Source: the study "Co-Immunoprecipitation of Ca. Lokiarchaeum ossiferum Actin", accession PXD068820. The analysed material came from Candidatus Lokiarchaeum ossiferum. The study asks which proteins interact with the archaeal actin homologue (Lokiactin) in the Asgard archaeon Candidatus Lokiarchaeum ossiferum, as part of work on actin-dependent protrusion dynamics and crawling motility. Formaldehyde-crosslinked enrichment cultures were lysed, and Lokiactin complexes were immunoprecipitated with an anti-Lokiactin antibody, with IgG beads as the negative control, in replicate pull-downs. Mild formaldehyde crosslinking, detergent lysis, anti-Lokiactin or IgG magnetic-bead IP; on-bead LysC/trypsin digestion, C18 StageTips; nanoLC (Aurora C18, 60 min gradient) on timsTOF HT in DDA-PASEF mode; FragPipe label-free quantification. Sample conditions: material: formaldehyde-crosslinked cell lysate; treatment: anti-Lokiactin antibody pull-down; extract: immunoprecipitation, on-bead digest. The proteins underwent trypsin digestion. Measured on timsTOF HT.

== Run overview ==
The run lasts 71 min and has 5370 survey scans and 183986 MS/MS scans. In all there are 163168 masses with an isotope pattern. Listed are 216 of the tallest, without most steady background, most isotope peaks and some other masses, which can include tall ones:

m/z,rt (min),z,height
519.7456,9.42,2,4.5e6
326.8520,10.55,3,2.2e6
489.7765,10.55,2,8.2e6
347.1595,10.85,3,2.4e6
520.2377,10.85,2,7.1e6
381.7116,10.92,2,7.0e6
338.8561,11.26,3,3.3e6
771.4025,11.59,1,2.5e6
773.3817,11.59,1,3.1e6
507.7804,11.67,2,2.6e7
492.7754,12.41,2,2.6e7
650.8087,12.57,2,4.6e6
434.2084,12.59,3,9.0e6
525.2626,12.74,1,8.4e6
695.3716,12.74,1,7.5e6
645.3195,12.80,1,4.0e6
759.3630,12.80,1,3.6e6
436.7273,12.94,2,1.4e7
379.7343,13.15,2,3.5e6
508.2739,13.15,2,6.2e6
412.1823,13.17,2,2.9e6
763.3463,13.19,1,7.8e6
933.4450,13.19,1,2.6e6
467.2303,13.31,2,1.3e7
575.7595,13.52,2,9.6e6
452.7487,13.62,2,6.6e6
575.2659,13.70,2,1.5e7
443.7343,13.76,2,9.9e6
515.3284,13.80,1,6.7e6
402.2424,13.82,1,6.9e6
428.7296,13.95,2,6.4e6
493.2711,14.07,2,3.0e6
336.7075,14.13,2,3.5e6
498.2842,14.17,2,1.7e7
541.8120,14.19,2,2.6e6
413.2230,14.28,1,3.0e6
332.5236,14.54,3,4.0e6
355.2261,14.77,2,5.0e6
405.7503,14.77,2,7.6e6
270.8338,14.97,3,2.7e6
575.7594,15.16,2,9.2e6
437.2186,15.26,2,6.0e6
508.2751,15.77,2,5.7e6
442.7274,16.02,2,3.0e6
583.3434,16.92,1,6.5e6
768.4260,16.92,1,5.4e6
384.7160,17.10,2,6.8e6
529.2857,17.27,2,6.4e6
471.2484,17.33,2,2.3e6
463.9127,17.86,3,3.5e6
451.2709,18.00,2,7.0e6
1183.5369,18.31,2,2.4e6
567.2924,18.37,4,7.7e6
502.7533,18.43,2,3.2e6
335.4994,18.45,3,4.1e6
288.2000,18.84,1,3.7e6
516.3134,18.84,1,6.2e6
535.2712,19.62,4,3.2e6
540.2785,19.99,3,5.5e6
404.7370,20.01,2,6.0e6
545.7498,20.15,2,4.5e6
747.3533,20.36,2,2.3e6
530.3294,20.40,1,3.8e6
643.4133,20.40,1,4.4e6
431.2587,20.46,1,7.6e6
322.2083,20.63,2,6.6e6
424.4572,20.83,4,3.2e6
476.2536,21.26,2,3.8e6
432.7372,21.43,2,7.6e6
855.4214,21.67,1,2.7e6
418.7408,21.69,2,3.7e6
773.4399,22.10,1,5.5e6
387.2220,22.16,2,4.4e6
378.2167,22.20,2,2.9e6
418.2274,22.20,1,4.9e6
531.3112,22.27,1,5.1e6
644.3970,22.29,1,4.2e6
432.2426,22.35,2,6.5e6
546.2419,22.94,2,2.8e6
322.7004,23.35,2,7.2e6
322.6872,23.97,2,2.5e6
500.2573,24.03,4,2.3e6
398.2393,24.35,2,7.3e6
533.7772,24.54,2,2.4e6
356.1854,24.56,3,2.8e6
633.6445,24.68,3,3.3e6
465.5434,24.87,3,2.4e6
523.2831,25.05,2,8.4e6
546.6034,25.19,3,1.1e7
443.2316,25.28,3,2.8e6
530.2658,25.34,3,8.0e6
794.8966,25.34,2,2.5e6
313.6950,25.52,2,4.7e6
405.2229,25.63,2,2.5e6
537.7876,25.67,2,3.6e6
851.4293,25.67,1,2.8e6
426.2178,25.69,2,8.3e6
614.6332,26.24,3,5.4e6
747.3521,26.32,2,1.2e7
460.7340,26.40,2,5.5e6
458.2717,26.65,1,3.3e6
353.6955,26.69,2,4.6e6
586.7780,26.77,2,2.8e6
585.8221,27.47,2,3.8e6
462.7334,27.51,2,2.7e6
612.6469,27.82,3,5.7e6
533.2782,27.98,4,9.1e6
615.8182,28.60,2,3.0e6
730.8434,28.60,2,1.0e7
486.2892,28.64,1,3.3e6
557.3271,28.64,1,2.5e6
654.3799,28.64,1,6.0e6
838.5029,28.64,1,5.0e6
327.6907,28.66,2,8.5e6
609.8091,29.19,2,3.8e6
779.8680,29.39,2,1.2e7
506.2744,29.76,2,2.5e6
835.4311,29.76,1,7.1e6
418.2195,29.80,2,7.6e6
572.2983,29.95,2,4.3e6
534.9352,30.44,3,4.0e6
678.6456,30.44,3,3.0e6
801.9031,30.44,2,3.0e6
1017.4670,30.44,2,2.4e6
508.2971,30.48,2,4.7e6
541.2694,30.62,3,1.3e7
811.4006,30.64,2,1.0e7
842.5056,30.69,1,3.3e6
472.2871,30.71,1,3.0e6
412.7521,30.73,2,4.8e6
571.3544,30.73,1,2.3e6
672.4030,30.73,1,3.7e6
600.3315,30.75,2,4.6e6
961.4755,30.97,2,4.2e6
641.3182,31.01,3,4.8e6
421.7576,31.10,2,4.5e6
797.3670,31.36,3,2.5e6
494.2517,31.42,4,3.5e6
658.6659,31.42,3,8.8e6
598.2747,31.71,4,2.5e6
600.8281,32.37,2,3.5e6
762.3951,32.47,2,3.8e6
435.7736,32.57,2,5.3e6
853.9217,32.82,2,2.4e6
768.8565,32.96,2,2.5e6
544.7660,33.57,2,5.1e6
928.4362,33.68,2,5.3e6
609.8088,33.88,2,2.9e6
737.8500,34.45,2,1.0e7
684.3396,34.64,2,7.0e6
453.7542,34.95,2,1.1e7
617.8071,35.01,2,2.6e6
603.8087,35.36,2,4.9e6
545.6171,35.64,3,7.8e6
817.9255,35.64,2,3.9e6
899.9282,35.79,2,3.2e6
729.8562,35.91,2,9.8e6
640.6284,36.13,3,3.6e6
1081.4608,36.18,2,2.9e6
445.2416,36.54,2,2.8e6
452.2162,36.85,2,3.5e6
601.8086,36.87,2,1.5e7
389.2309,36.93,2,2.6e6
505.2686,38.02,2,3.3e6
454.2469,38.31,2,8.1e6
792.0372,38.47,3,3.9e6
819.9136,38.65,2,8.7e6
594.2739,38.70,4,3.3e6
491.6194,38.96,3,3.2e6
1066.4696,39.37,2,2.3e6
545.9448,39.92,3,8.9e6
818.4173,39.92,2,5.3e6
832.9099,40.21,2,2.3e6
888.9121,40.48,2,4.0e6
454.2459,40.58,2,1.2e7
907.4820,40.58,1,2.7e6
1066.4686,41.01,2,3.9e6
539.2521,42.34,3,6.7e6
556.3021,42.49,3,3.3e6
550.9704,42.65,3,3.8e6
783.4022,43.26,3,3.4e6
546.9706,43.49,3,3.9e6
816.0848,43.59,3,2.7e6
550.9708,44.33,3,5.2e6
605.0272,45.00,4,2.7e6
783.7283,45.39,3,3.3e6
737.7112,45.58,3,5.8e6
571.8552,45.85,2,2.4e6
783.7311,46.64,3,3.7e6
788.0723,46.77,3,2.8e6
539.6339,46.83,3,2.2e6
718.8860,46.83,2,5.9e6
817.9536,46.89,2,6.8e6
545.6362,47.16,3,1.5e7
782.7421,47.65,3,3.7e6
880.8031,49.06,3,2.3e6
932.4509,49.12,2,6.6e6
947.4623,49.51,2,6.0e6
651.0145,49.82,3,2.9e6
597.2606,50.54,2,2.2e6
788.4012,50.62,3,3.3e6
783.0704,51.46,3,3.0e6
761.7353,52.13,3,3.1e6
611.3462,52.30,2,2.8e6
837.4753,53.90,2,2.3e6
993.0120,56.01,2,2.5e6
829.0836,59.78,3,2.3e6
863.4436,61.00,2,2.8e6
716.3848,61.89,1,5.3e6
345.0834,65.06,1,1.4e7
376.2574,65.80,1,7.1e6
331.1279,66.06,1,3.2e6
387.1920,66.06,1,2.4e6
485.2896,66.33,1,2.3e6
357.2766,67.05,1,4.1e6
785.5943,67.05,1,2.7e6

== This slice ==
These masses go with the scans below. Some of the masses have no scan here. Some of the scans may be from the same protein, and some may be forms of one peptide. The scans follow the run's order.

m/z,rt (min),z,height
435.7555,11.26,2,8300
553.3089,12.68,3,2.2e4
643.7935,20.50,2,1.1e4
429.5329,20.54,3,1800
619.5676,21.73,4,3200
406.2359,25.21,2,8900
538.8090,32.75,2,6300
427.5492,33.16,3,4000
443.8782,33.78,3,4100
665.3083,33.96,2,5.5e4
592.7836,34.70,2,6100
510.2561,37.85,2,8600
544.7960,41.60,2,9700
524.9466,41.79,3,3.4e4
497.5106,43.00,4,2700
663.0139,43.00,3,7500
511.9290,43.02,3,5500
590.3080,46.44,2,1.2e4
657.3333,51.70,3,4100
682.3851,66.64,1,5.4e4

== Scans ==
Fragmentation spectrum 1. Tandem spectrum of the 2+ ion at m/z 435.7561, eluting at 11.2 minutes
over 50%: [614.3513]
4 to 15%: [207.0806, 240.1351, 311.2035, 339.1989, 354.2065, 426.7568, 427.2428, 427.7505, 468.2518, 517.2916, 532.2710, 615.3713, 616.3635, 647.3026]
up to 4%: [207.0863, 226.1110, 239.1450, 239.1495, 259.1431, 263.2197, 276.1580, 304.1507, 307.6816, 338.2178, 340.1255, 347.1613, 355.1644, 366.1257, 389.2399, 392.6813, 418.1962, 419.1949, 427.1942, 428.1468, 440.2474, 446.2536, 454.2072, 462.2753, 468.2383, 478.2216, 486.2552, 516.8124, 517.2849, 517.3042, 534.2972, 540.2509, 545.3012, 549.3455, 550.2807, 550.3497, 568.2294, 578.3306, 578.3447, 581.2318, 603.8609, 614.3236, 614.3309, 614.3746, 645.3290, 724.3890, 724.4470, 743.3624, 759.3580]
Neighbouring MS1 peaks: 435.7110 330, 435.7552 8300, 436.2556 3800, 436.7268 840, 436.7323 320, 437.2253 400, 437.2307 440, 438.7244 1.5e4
Assignment: QKPGAIEK (prob. 0.95)
Matched peaks: b2-H2O (239.15) | b2-NH3 (240.14) | y2 (276.16) | y6++ (307.68) | y3 (389.24) | precursor-H2O++ (426.76) | precursor-NH3++ (427.24) | y5 (517.30) | b6-NH3 (578.33) | y6 (614.35) | b7 (724.39) | y7-H2O (724.45)

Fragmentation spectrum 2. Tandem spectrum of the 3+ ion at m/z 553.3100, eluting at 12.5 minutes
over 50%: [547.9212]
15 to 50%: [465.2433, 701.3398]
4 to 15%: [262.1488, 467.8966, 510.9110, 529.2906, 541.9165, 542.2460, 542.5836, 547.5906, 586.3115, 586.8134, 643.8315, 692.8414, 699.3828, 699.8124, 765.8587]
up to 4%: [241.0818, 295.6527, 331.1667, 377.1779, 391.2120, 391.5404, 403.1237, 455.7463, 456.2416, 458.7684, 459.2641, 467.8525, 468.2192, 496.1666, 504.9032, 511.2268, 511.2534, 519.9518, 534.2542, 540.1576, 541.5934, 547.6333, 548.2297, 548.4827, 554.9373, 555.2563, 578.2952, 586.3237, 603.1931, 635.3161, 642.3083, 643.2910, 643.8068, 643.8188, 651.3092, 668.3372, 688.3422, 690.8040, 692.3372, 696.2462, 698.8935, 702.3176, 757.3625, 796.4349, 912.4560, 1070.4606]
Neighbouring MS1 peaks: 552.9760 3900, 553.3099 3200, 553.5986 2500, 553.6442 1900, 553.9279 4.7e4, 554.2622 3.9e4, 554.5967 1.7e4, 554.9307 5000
Assignment: none found

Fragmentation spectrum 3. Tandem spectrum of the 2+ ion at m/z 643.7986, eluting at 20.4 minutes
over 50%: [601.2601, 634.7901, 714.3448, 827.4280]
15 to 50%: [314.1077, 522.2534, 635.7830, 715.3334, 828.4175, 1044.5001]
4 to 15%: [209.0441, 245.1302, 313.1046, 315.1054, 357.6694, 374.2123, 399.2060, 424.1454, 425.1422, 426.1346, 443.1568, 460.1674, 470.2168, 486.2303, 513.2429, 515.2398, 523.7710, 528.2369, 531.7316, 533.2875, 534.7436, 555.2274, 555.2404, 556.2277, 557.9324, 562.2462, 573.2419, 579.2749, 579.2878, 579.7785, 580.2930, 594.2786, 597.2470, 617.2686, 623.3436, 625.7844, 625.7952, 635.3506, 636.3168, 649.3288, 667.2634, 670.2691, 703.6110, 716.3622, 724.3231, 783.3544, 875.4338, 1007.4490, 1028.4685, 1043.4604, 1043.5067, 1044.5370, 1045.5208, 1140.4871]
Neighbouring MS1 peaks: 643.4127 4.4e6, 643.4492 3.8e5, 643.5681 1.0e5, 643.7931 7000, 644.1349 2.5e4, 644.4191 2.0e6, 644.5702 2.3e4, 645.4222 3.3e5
Assignment: ENSELLDSHDK (prob. 0.99)
Matched peaks: y6++ (357.67) | y3 (399.21) | b4 (460.17) | y8-NH3++ (470.22) | y4 (486.23) | y9-H2O++ (513.24) | y9++ (522.25) | b5-H2O (555.24) | b5-NH3 (556.23) | b5 (573.24) | y10++ (579.27) | y10++ isotope (579.78) | y5 (601.26) | precursor-H2O++ (634.79) | y6 (714.34) | b7-H2O (783.35) | y7 (827.43) | b9-H2O (1007.45) | y9 (1043.51) | b10 (1140.49)

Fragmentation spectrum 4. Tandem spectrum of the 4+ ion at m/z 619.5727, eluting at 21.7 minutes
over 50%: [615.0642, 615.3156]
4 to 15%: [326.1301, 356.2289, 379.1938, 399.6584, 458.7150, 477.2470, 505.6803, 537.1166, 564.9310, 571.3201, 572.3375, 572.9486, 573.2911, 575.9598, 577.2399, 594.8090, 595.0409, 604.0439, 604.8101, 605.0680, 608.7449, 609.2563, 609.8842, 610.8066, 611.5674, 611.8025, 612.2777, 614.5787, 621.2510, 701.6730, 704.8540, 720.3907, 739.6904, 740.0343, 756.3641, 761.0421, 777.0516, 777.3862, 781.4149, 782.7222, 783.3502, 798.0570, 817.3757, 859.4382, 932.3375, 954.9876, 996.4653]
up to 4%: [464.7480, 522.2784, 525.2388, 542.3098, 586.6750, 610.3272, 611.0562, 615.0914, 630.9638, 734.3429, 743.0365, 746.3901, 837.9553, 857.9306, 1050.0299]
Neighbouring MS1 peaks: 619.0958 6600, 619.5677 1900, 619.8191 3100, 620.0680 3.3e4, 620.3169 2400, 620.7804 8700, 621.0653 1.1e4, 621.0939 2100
Assignment: no peptide assigned

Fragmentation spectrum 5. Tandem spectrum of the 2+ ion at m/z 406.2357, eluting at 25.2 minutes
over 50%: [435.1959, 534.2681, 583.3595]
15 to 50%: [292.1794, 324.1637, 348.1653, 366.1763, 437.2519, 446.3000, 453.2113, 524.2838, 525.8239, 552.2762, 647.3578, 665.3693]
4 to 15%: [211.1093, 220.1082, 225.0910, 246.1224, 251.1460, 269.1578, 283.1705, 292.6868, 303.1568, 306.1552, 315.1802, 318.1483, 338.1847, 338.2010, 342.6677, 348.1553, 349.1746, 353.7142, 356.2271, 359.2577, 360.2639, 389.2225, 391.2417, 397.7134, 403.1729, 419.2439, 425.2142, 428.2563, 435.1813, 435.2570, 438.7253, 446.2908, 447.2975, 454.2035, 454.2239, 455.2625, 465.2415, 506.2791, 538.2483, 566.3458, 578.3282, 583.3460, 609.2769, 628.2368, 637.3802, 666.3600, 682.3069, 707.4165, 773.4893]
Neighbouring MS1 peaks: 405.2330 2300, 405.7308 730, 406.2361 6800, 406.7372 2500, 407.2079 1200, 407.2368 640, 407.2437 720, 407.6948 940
Assignment: DLHSVIK (prob. 0.90)
Matched peaks: b2-H2O (211.11) | y5++ (292.18) | a3 (338.18) | b3-H2O (348.17) | b3 (366.18) | a4 (425.21) | b4-H2O (435.20) | int. LHSV (437.25) | y4 (446.30) | b4 (453.21) | a5 (524.28) | b5-H2O (534.27) | b5 (552.28) | y5 (583.36) | b6-H2O (647.36) | b6 (665.37)

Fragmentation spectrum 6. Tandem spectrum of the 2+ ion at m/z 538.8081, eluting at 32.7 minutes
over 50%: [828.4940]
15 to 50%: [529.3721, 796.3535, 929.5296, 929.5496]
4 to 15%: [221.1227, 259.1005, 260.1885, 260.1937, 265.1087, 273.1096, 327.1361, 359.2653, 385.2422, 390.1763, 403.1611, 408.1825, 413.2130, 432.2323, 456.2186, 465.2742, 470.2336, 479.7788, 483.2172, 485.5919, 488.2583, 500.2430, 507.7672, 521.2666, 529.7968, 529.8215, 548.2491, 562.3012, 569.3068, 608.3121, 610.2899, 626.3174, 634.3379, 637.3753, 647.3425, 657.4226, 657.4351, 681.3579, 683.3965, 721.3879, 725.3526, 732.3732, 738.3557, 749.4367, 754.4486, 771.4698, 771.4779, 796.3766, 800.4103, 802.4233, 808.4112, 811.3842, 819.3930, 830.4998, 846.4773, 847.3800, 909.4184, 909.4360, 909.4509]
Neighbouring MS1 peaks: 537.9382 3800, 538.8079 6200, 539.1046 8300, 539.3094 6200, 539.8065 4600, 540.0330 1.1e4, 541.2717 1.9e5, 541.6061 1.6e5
Assignment: FTGNQVAVLK (prob. 0.99)
Matched peaks: y2 (260.19) | y3 (359.27) | b4-NH3 (403.16) | int. NQVA (413.21) | y9++ (465.27) | y5 (529.37) | precursor-H2O++ (529.80) | b5 (548.25) | y6 (657.44) | y7-NH3 (754.45) | y7 (771.47) | y8 (828.49) | y9 (929.55)

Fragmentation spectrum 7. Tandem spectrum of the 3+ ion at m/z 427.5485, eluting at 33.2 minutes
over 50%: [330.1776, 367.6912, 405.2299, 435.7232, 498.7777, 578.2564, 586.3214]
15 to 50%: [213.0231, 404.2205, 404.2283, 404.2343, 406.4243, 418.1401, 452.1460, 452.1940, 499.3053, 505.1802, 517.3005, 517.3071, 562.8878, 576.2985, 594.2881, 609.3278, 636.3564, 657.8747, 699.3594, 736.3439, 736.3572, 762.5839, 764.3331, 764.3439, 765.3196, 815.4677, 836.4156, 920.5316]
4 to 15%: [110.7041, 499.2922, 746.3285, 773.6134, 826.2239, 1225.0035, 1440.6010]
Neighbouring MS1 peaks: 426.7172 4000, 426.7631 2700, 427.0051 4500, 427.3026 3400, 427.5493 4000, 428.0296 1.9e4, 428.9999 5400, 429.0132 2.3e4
Assignment: ERYEWLTQR (prob. 0.98)
Matched peaks: y4-H2O (499.29) | y4 (517.31) | y8++ (576.30) | b4 (578.26) | b5-H2O (746.33) | b5 (764.33)

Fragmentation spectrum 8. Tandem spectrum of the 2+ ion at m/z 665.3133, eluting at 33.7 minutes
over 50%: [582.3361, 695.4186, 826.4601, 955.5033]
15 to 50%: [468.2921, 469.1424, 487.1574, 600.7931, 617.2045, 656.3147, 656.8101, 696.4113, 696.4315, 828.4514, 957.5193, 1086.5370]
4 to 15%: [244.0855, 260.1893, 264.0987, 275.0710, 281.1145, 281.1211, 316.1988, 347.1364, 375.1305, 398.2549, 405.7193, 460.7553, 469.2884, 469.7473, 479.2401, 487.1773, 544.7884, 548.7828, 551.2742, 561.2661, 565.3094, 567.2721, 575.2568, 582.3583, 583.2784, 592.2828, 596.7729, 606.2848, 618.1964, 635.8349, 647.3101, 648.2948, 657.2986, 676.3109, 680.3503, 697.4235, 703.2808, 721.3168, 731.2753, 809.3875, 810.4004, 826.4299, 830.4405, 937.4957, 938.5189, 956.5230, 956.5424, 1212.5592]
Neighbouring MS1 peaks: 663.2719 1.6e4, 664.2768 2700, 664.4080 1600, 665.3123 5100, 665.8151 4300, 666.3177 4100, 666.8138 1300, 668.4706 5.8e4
Assignment: ENMEMLNAHLK (prob. 0.99)
Matched peaks: a3 (347.14) | b3 (375.13) | y4 (468.29) | y8-NH3++ (469.75) | y5-NH3 (565.31) | y5 (582.34) | y10-NH3++ (592.28) | y10++ (600.79) | b5-H2O (617.20) | b5-NH3 (618.20) | precursor-H2O++ (656.31) | precursor-NH3++ (656.81) | y6 (695.42) | b6-NH3 (731.28) | y7 (826.46) | y8-H2O (937.50) | y8 (955.50) | y9 (1086.54)

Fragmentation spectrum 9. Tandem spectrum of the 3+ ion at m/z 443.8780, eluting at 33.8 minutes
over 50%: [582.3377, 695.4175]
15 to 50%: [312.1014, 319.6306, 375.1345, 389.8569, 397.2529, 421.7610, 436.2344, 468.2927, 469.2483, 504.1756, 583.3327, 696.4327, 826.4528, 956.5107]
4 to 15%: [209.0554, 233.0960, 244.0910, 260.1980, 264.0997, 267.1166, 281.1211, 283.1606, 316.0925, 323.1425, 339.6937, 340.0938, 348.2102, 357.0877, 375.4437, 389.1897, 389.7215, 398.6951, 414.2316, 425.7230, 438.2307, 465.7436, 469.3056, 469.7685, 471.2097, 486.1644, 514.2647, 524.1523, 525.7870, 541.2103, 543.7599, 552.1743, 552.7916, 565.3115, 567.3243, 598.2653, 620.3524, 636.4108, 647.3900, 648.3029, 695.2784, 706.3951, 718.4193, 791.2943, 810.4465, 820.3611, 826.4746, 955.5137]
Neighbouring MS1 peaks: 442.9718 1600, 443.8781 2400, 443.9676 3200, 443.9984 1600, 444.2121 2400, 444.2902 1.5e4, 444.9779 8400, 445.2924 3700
Same neutral mass as scan 8, in a different charge state and at about the same time. Recurring here: scan 8's b3, y4, y5, y6, y7 and y8.
Assignment: ENMEMLNAHLK (prob. 0.99)
Matched peaks: b2 (244.09) | y2 (260.20) | y5-NH3++ (283.16) | y6-NH3++ (339.69) | y6++ (348.21) | b3 (375.13) | y3 (397.25) | y4 (468.29) | y8-H2O++ (469.25) | b4-H2O (486.16) | b4 (504.18) | y5-NH3 (565.31) | y5 (582.34) | y6 (695.42) | y7 (826.45) | y8 (955.51) | y8 isotope (956.51)

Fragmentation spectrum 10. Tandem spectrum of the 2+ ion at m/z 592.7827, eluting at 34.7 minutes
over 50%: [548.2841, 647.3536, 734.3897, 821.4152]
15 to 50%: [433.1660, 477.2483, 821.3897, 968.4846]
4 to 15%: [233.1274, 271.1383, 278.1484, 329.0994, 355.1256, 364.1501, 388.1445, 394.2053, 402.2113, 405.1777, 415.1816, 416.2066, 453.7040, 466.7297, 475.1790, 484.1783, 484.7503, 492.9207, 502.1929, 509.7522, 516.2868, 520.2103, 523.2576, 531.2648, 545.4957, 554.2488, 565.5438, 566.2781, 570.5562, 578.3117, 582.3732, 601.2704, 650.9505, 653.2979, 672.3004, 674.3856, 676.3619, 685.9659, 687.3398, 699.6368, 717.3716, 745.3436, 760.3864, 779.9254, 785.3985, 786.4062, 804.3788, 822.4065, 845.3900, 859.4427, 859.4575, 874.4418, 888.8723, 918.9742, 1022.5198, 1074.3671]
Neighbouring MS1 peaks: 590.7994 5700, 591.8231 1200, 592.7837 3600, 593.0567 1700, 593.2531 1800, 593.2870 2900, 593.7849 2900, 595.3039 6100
Assignment: ESFSSVAAQMK (prob. 0.99)
Matched peaks: int. AAQ (271.14) | y2 (278.15) | b3 (364.15) | y8-H2O++ (402.21) | b4-H2O (433.17) | y4 (477.25) | y9++ (484.75) | b5-H2O (520.21) | y5-NH3 (531.26) | y5 (548.28) | y6 (647.35) | y7 (734.39) | y8 (821.42) | y9 (968.48)

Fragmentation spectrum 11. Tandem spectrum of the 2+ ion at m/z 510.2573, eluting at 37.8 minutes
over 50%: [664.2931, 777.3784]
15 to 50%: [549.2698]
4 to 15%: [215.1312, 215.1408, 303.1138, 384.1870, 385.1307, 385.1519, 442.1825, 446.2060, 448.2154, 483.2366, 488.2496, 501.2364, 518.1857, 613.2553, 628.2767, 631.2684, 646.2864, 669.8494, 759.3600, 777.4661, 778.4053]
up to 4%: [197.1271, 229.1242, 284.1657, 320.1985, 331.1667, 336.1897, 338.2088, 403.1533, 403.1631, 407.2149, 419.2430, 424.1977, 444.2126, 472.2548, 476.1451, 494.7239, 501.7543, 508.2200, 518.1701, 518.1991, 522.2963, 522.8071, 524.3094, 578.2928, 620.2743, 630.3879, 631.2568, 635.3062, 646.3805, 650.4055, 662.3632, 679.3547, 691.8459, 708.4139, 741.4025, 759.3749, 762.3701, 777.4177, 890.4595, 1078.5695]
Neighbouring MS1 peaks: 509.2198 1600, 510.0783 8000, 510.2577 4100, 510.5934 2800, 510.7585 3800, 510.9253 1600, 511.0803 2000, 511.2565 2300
Assignment: ELIDTWDK (prob. 0.99)
Matched peaks: a2 (215.14) | b3-H2O (338.21) | int. DTW-H2O (385.15) | int. DTW (403.16) | y3 (448.22) | int. DTWD (518.19) | y4 (549.27) | y5-H2O (646.29) | y5 (664.29) | y6-H2O (759.36) | y6 (777.38) | y7 (890.46)

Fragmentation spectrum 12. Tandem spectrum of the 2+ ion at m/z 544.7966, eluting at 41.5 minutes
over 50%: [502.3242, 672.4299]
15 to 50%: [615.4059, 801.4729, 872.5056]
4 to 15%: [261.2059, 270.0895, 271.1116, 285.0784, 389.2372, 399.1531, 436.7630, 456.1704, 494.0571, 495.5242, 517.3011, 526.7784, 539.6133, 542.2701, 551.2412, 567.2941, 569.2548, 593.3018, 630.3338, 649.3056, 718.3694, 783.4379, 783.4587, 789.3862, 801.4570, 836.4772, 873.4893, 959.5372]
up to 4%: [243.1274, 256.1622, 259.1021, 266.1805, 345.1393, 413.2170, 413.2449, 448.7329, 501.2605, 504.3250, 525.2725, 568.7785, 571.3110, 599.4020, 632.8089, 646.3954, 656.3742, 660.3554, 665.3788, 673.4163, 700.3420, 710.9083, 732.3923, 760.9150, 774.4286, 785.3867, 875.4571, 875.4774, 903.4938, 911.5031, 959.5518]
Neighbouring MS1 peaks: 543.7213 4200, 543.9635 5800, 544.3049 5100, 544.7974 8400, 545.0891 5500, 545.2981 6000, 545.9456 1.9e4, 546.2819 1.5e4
Assignment: ESAEGILELK (prob. 0.99)
Matched peaks: int. SAEG (345.14) | y3 (389.24) | b4-H2O (399.15) | y8++ (436.76) | b5-H2O (456.17) | y4 (502.32) | b6-H2O (569.25) | y5 (615.41) | y6 (672.43) | b7 (700.34) | y7-H2O (783.46) | y7 (801.47) | y8 (872.51) | y9 (959.54)

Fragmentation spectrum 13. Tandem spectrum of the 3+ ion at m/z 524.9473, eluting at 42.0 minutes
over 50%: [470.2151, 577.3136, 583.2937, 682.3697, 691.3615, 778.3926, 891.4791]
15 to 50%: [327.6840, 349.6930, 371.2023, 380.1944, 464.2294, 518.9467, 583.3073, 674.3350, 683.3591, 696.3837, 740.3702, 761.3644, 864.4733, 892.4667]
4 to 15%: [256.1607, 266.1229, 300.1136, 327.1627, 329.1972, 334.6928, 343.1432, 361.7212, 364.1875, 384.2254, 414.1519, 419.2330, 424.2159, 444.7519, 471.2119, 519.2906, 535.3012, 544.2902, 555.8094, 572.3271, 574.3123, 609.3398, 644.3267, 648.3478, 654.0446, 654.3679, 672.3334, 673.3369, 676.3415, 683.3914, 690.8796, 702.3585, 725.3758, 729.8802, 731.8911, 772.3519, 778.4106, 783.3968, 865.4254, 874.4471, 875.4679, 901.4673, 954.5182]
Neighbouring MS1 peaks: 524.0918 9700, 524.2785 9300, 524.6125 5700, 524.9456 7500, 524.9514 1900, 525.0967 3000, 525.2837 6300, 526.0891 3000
Assignment: GFHQIVLSNLTDTK (prob. 0.99)
Matched peaks: int. HQ (266.12) | y4 (464.23) | b4 (470.22) | precursor-H2O+++ (518.95) | y5 (577.31) | b5 (583.29) | a6 (654.37) | y6-NH3 (674.34) | b6 (682.37) | y6 (691.36) | y7-NH3 (761.36) | y7 (778.39) | b7-NH3 (778.41) | b8-H2O (864.47) | y8-NH3 (874.45) | y8 (891.48)

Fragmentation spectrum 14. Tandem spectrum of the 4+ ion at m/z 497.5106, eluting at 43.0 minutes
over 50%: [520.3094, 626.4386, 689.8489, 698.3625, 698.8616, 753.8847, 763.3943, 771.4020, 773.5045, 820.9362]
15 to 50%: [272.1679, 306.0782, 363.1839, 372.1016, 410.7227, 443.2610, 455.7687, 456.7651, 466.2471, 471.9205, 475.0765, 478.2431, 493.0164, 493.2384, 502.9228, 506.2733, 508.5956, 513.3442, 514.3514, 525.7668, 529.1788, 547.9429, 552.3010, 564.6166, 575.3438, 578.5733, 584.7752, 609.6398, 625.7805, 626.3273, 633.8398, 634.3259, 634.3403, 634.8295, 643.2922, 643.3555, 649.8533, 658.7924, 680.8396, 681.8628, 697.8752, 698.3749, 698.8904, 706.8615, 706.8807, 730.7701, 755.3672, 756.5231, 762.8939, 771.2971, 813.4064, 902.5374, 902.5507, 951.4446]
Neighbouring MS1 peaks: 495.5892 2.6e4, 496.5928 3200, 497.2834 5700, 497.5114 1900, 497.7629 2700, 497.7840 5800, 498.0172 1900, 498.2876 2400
Assignment: QAFVEQMNHEFIRPLK (prob. 0.99)
Matched peaks: y7-NH3++ (443.26) | y8++ (520.31) | y5 (626.44) | y10-H2O++ (633.84) | y10-NH3++ (634.34) | y11-H2O++ (697.88) | y11-NH3++ (698.36) | y11-H2O++ isotope (698.37) | y11-NH3++ isotope (698.86) | y11++ (706.88) | y12-NH3++ (762.89) | y12-NH3++ isotope (763.39) | y12++ (771.40) | y6 (773.50) | y13++ (820.94) | y7 (902.55)

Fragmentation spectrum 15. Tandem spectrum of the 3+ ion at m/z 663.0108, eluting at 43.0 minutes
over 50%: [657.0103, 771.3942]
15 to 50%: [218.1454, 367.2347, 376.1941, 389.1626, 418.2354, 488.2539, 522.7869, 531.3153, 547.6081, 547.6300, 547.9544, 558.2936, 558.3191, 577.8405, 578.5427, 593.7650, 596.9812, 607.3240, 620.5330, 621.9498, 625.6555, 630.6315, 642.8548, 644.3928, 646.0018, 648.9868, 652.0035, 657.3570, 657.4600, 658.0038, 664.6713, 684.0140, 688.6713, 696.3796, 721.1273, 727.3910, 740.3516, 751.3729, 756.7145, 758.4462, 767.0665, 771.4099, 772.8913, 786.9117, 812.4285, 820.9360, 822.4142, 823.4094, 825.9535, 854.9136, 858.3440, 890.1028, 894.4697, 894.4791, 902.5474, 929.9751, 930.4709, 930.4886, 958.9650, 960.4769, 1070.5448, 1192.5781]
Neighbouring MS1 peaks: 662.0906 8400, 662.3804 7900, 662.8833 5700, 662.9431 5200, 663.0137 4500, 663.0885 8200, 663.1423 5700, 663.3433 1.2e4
Same neutral mass as scan 14, at another charge and at about the same time. The peaks in common include scan 14's y7, y12++ and y13++.
Assignment: QAFVEQMNHEFIRPLK (prob. 0.90)
Matched peaks: y10++ (642.85) | precursor-H2O+++ (657.01) | y12++ (771.39) | y13-NH3++ (812.43) | y13++ (820.94) | y14++ (894.47) | y7 (902.55) | y15++ (929.98) | y15++ isotope (930.47)

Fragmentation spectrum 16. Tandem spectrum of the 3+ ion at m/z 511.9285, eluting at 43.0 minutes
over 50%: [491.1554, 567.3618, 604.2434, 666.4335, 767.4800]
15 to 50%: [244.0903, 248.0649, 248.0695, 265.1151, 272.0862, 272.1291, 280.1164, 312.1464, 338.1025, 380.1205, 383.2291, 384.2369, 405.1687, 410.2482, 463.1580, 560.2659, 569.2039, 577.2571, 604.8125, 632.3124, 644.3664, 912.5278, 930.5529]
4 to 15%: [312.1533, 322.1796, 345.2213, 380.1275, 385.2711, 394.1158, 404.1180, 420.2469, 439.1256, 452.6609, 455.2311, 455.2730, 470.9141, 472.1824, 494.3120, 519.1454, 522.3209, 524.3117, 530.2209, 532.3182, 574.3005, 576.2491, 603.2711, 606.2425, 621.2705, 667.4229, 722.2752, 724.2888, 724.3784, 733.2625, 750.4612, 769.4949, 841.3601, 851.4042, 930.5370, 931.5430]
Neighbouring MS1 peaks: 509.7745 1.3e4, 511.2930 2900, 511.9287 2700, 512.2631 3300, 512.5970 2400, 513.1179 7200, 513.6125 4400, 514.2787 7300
Assignment: SC[Carbamidomethyl]DQIYTVIAHVK (prob. 0.99)
Matched peaks: b2 (248.07) | y7++ (384.24) | a4 (463.16) | b4 (491.16) | y9++ (522.32) | y5 (567.36) | a5 (576.25) | b5 (604.24) | y6 (666.43) | y7-NH3 (750.46) | y7 (767.48) | y8-H2O (912.53) | y8 (930.54) | y8 isotope (931.54)

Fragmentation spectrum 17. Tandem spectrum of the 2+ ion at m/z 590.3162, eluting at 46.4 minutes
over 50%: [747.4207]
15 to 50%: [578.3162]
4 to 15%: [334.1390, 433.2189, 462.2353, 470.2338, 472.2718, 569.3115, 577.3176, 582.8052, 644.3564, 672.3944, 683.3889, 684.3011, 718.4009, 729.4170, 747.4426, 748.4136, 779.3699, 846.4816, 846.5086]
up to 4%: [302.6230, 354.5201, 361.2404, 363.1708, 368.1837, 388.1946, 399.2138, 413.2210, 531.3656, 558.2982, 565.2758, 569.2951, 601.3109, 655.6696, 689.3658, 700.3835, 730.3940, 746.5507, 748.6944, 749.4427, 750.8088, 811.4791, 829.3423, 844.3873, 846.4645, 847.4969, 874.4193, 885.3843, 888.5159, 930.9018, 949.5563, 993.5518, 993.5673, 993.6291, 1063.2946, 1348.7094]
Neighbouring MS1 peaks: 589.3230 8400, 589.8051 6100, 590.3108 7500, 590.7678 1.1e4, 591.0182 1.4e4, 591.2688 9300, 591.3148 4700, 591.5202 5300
Assignment: DAFVGLSETLK (prob. 0.99)
Matched peaks: b3 (334.14) | y3 (361.24) | y4-H2O (472.27) | y5 (577.32) | y6-H2O (672.39) | y7-H2O (729.42) | y7-NH3 (730.39) | y7 (747.42) | y8 (846.48) | y9 (993.57)

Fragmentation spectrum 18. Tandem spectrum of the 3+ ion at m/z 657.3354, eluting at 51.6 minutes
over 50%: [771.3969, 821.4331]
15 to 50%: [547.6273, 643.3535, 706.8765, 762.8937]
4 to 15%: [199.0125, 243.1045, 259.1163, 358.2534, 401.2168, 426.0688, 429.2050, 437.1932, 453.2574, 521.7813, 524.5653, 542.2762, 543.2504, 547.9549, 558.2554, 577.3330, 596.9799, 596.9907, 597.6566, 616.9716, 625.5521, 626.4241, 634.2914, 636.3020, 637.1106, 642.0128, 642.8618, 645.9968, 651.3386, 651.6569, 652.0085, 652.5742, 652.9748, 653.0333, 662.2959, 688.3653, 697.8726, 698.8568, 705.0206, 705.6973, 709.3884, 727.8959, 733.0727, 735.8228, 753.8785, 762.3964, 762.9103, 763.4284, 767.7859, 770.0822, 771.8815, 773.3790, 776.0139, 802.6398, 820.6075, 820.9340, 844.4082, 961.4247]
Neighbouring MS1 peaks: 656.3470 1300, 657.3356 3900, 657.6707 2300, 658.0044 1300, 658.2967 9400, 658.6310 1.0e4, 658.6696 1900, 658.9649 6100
Against scan 14, this peptide measures about 17.03 Da lighter. The peaks in common include scan 14's y5, y11++, y12++ and y13++.
Assignment: [Gln->pyro-Glu]-QAFVEQMNHEFIRPLK (prob. 0.90)
Matched peaks: a4 (401.22) | b4 (429.21) | y13+++ (547.63) | b5 (558.26) | y9++ (577.33) | y5 (626.42) | precursor-H2O+++ (651.34) | precursor-NH3+++ (651.66) | y11-H2O++ (697.87) | y11++ (706.88) | y12-H2O++ (762.40) | y12-NH3++ (762.89) | y12++ (771.40) | y13++ (820.93)

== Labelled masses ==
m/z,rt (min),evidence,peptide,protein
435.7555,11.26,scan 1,QKPGAIEK,BAR domain-containing protein (A0ABY6HYC5)
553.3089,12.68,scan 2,not assigned,-
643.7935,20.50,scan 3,ENSELLDSHDK,BAR domain-containing protein (A0ABY6HYC5)
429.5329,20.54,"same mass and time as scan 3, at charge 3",ENSELLDSHDK,BAR domain-containing protein (A0ABY6HYC5)
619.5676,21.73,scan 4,not assigned,-
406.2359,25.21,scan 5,DLHSVIK,BAR domain-containing protein (A0ABY6HYC5)
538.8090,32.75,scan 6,FTGNQVAVLK,PhzF family phenazine biosynthesis protein (A0ABY6HVN8)
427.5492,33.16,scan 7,ERYEWLTQR,PhzF family phenazine biosynthesis protein (A0ABY6HVN8)
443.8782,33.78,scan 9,ENMEMLNAHLK,BAR domain-containing protein (A0ABY6HYC5)
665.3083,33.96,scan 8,ENMEMLNAHLK,BAR domain-containing protein (A0ABY6HYC5)
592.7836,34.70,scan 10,ESFSSVAAQMK,BAR domain-containing protein (A0ABY6HYC5)
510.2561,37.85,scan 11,ELIDTWDK,BAR domain-containing protein (A0ABY6HYC5)
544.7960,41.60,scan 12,ESAEGILELK,BAR domain-containing protein (A0ABY6HYC5)
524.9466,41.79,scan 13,GFHQIVLSNLTDTK,BAR domain-containing protein (A0ABY6HYC5)
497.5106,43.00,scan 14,QAFVEQMNHEFIRPLK,BAR domain-containing protein (A0ABY6HYC5)
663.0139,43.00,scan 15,QAFVEQMNHEFIRPLK,BAR domain-containing protein (A0ABY6HYC5)
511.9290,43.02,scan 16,SC[Carbamidomethyl]DQIYTVIAHVK,BAR domain-containing protein (A0ABY6HYC5)
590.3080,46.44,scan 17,DAFVGLSETLK,BAR domain-containing protein (A0ABY6HYC5)
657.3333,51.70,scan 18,[Gln->pyro-Glu]-QAFVEQMNHEFIRPLK,BAR domain-containing protein (A0ABY6HYC5)
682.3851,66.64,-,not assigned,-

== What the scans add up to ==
- Scans 1, 3, 5, 8, 9, 10, 11, 12, 13, 14, 15, 16, 17 and 18: 11 peptides of BAR domain-containing protein (NEF87_003839, A0ABY6HYC5). These scans cover residues 9-19, 31-41, 45-54, 66-76, 139-146, 193-206, 237-249, 251-268 and 310-333 of its 451 residues.
- Scans 6 and 7: 2 peptides of PhzF family phenazine biosynthesis protein (NEF87_003859, A0ABY6HVN8). These scans cover residues 15-24 and 174-182 of its 285 residues.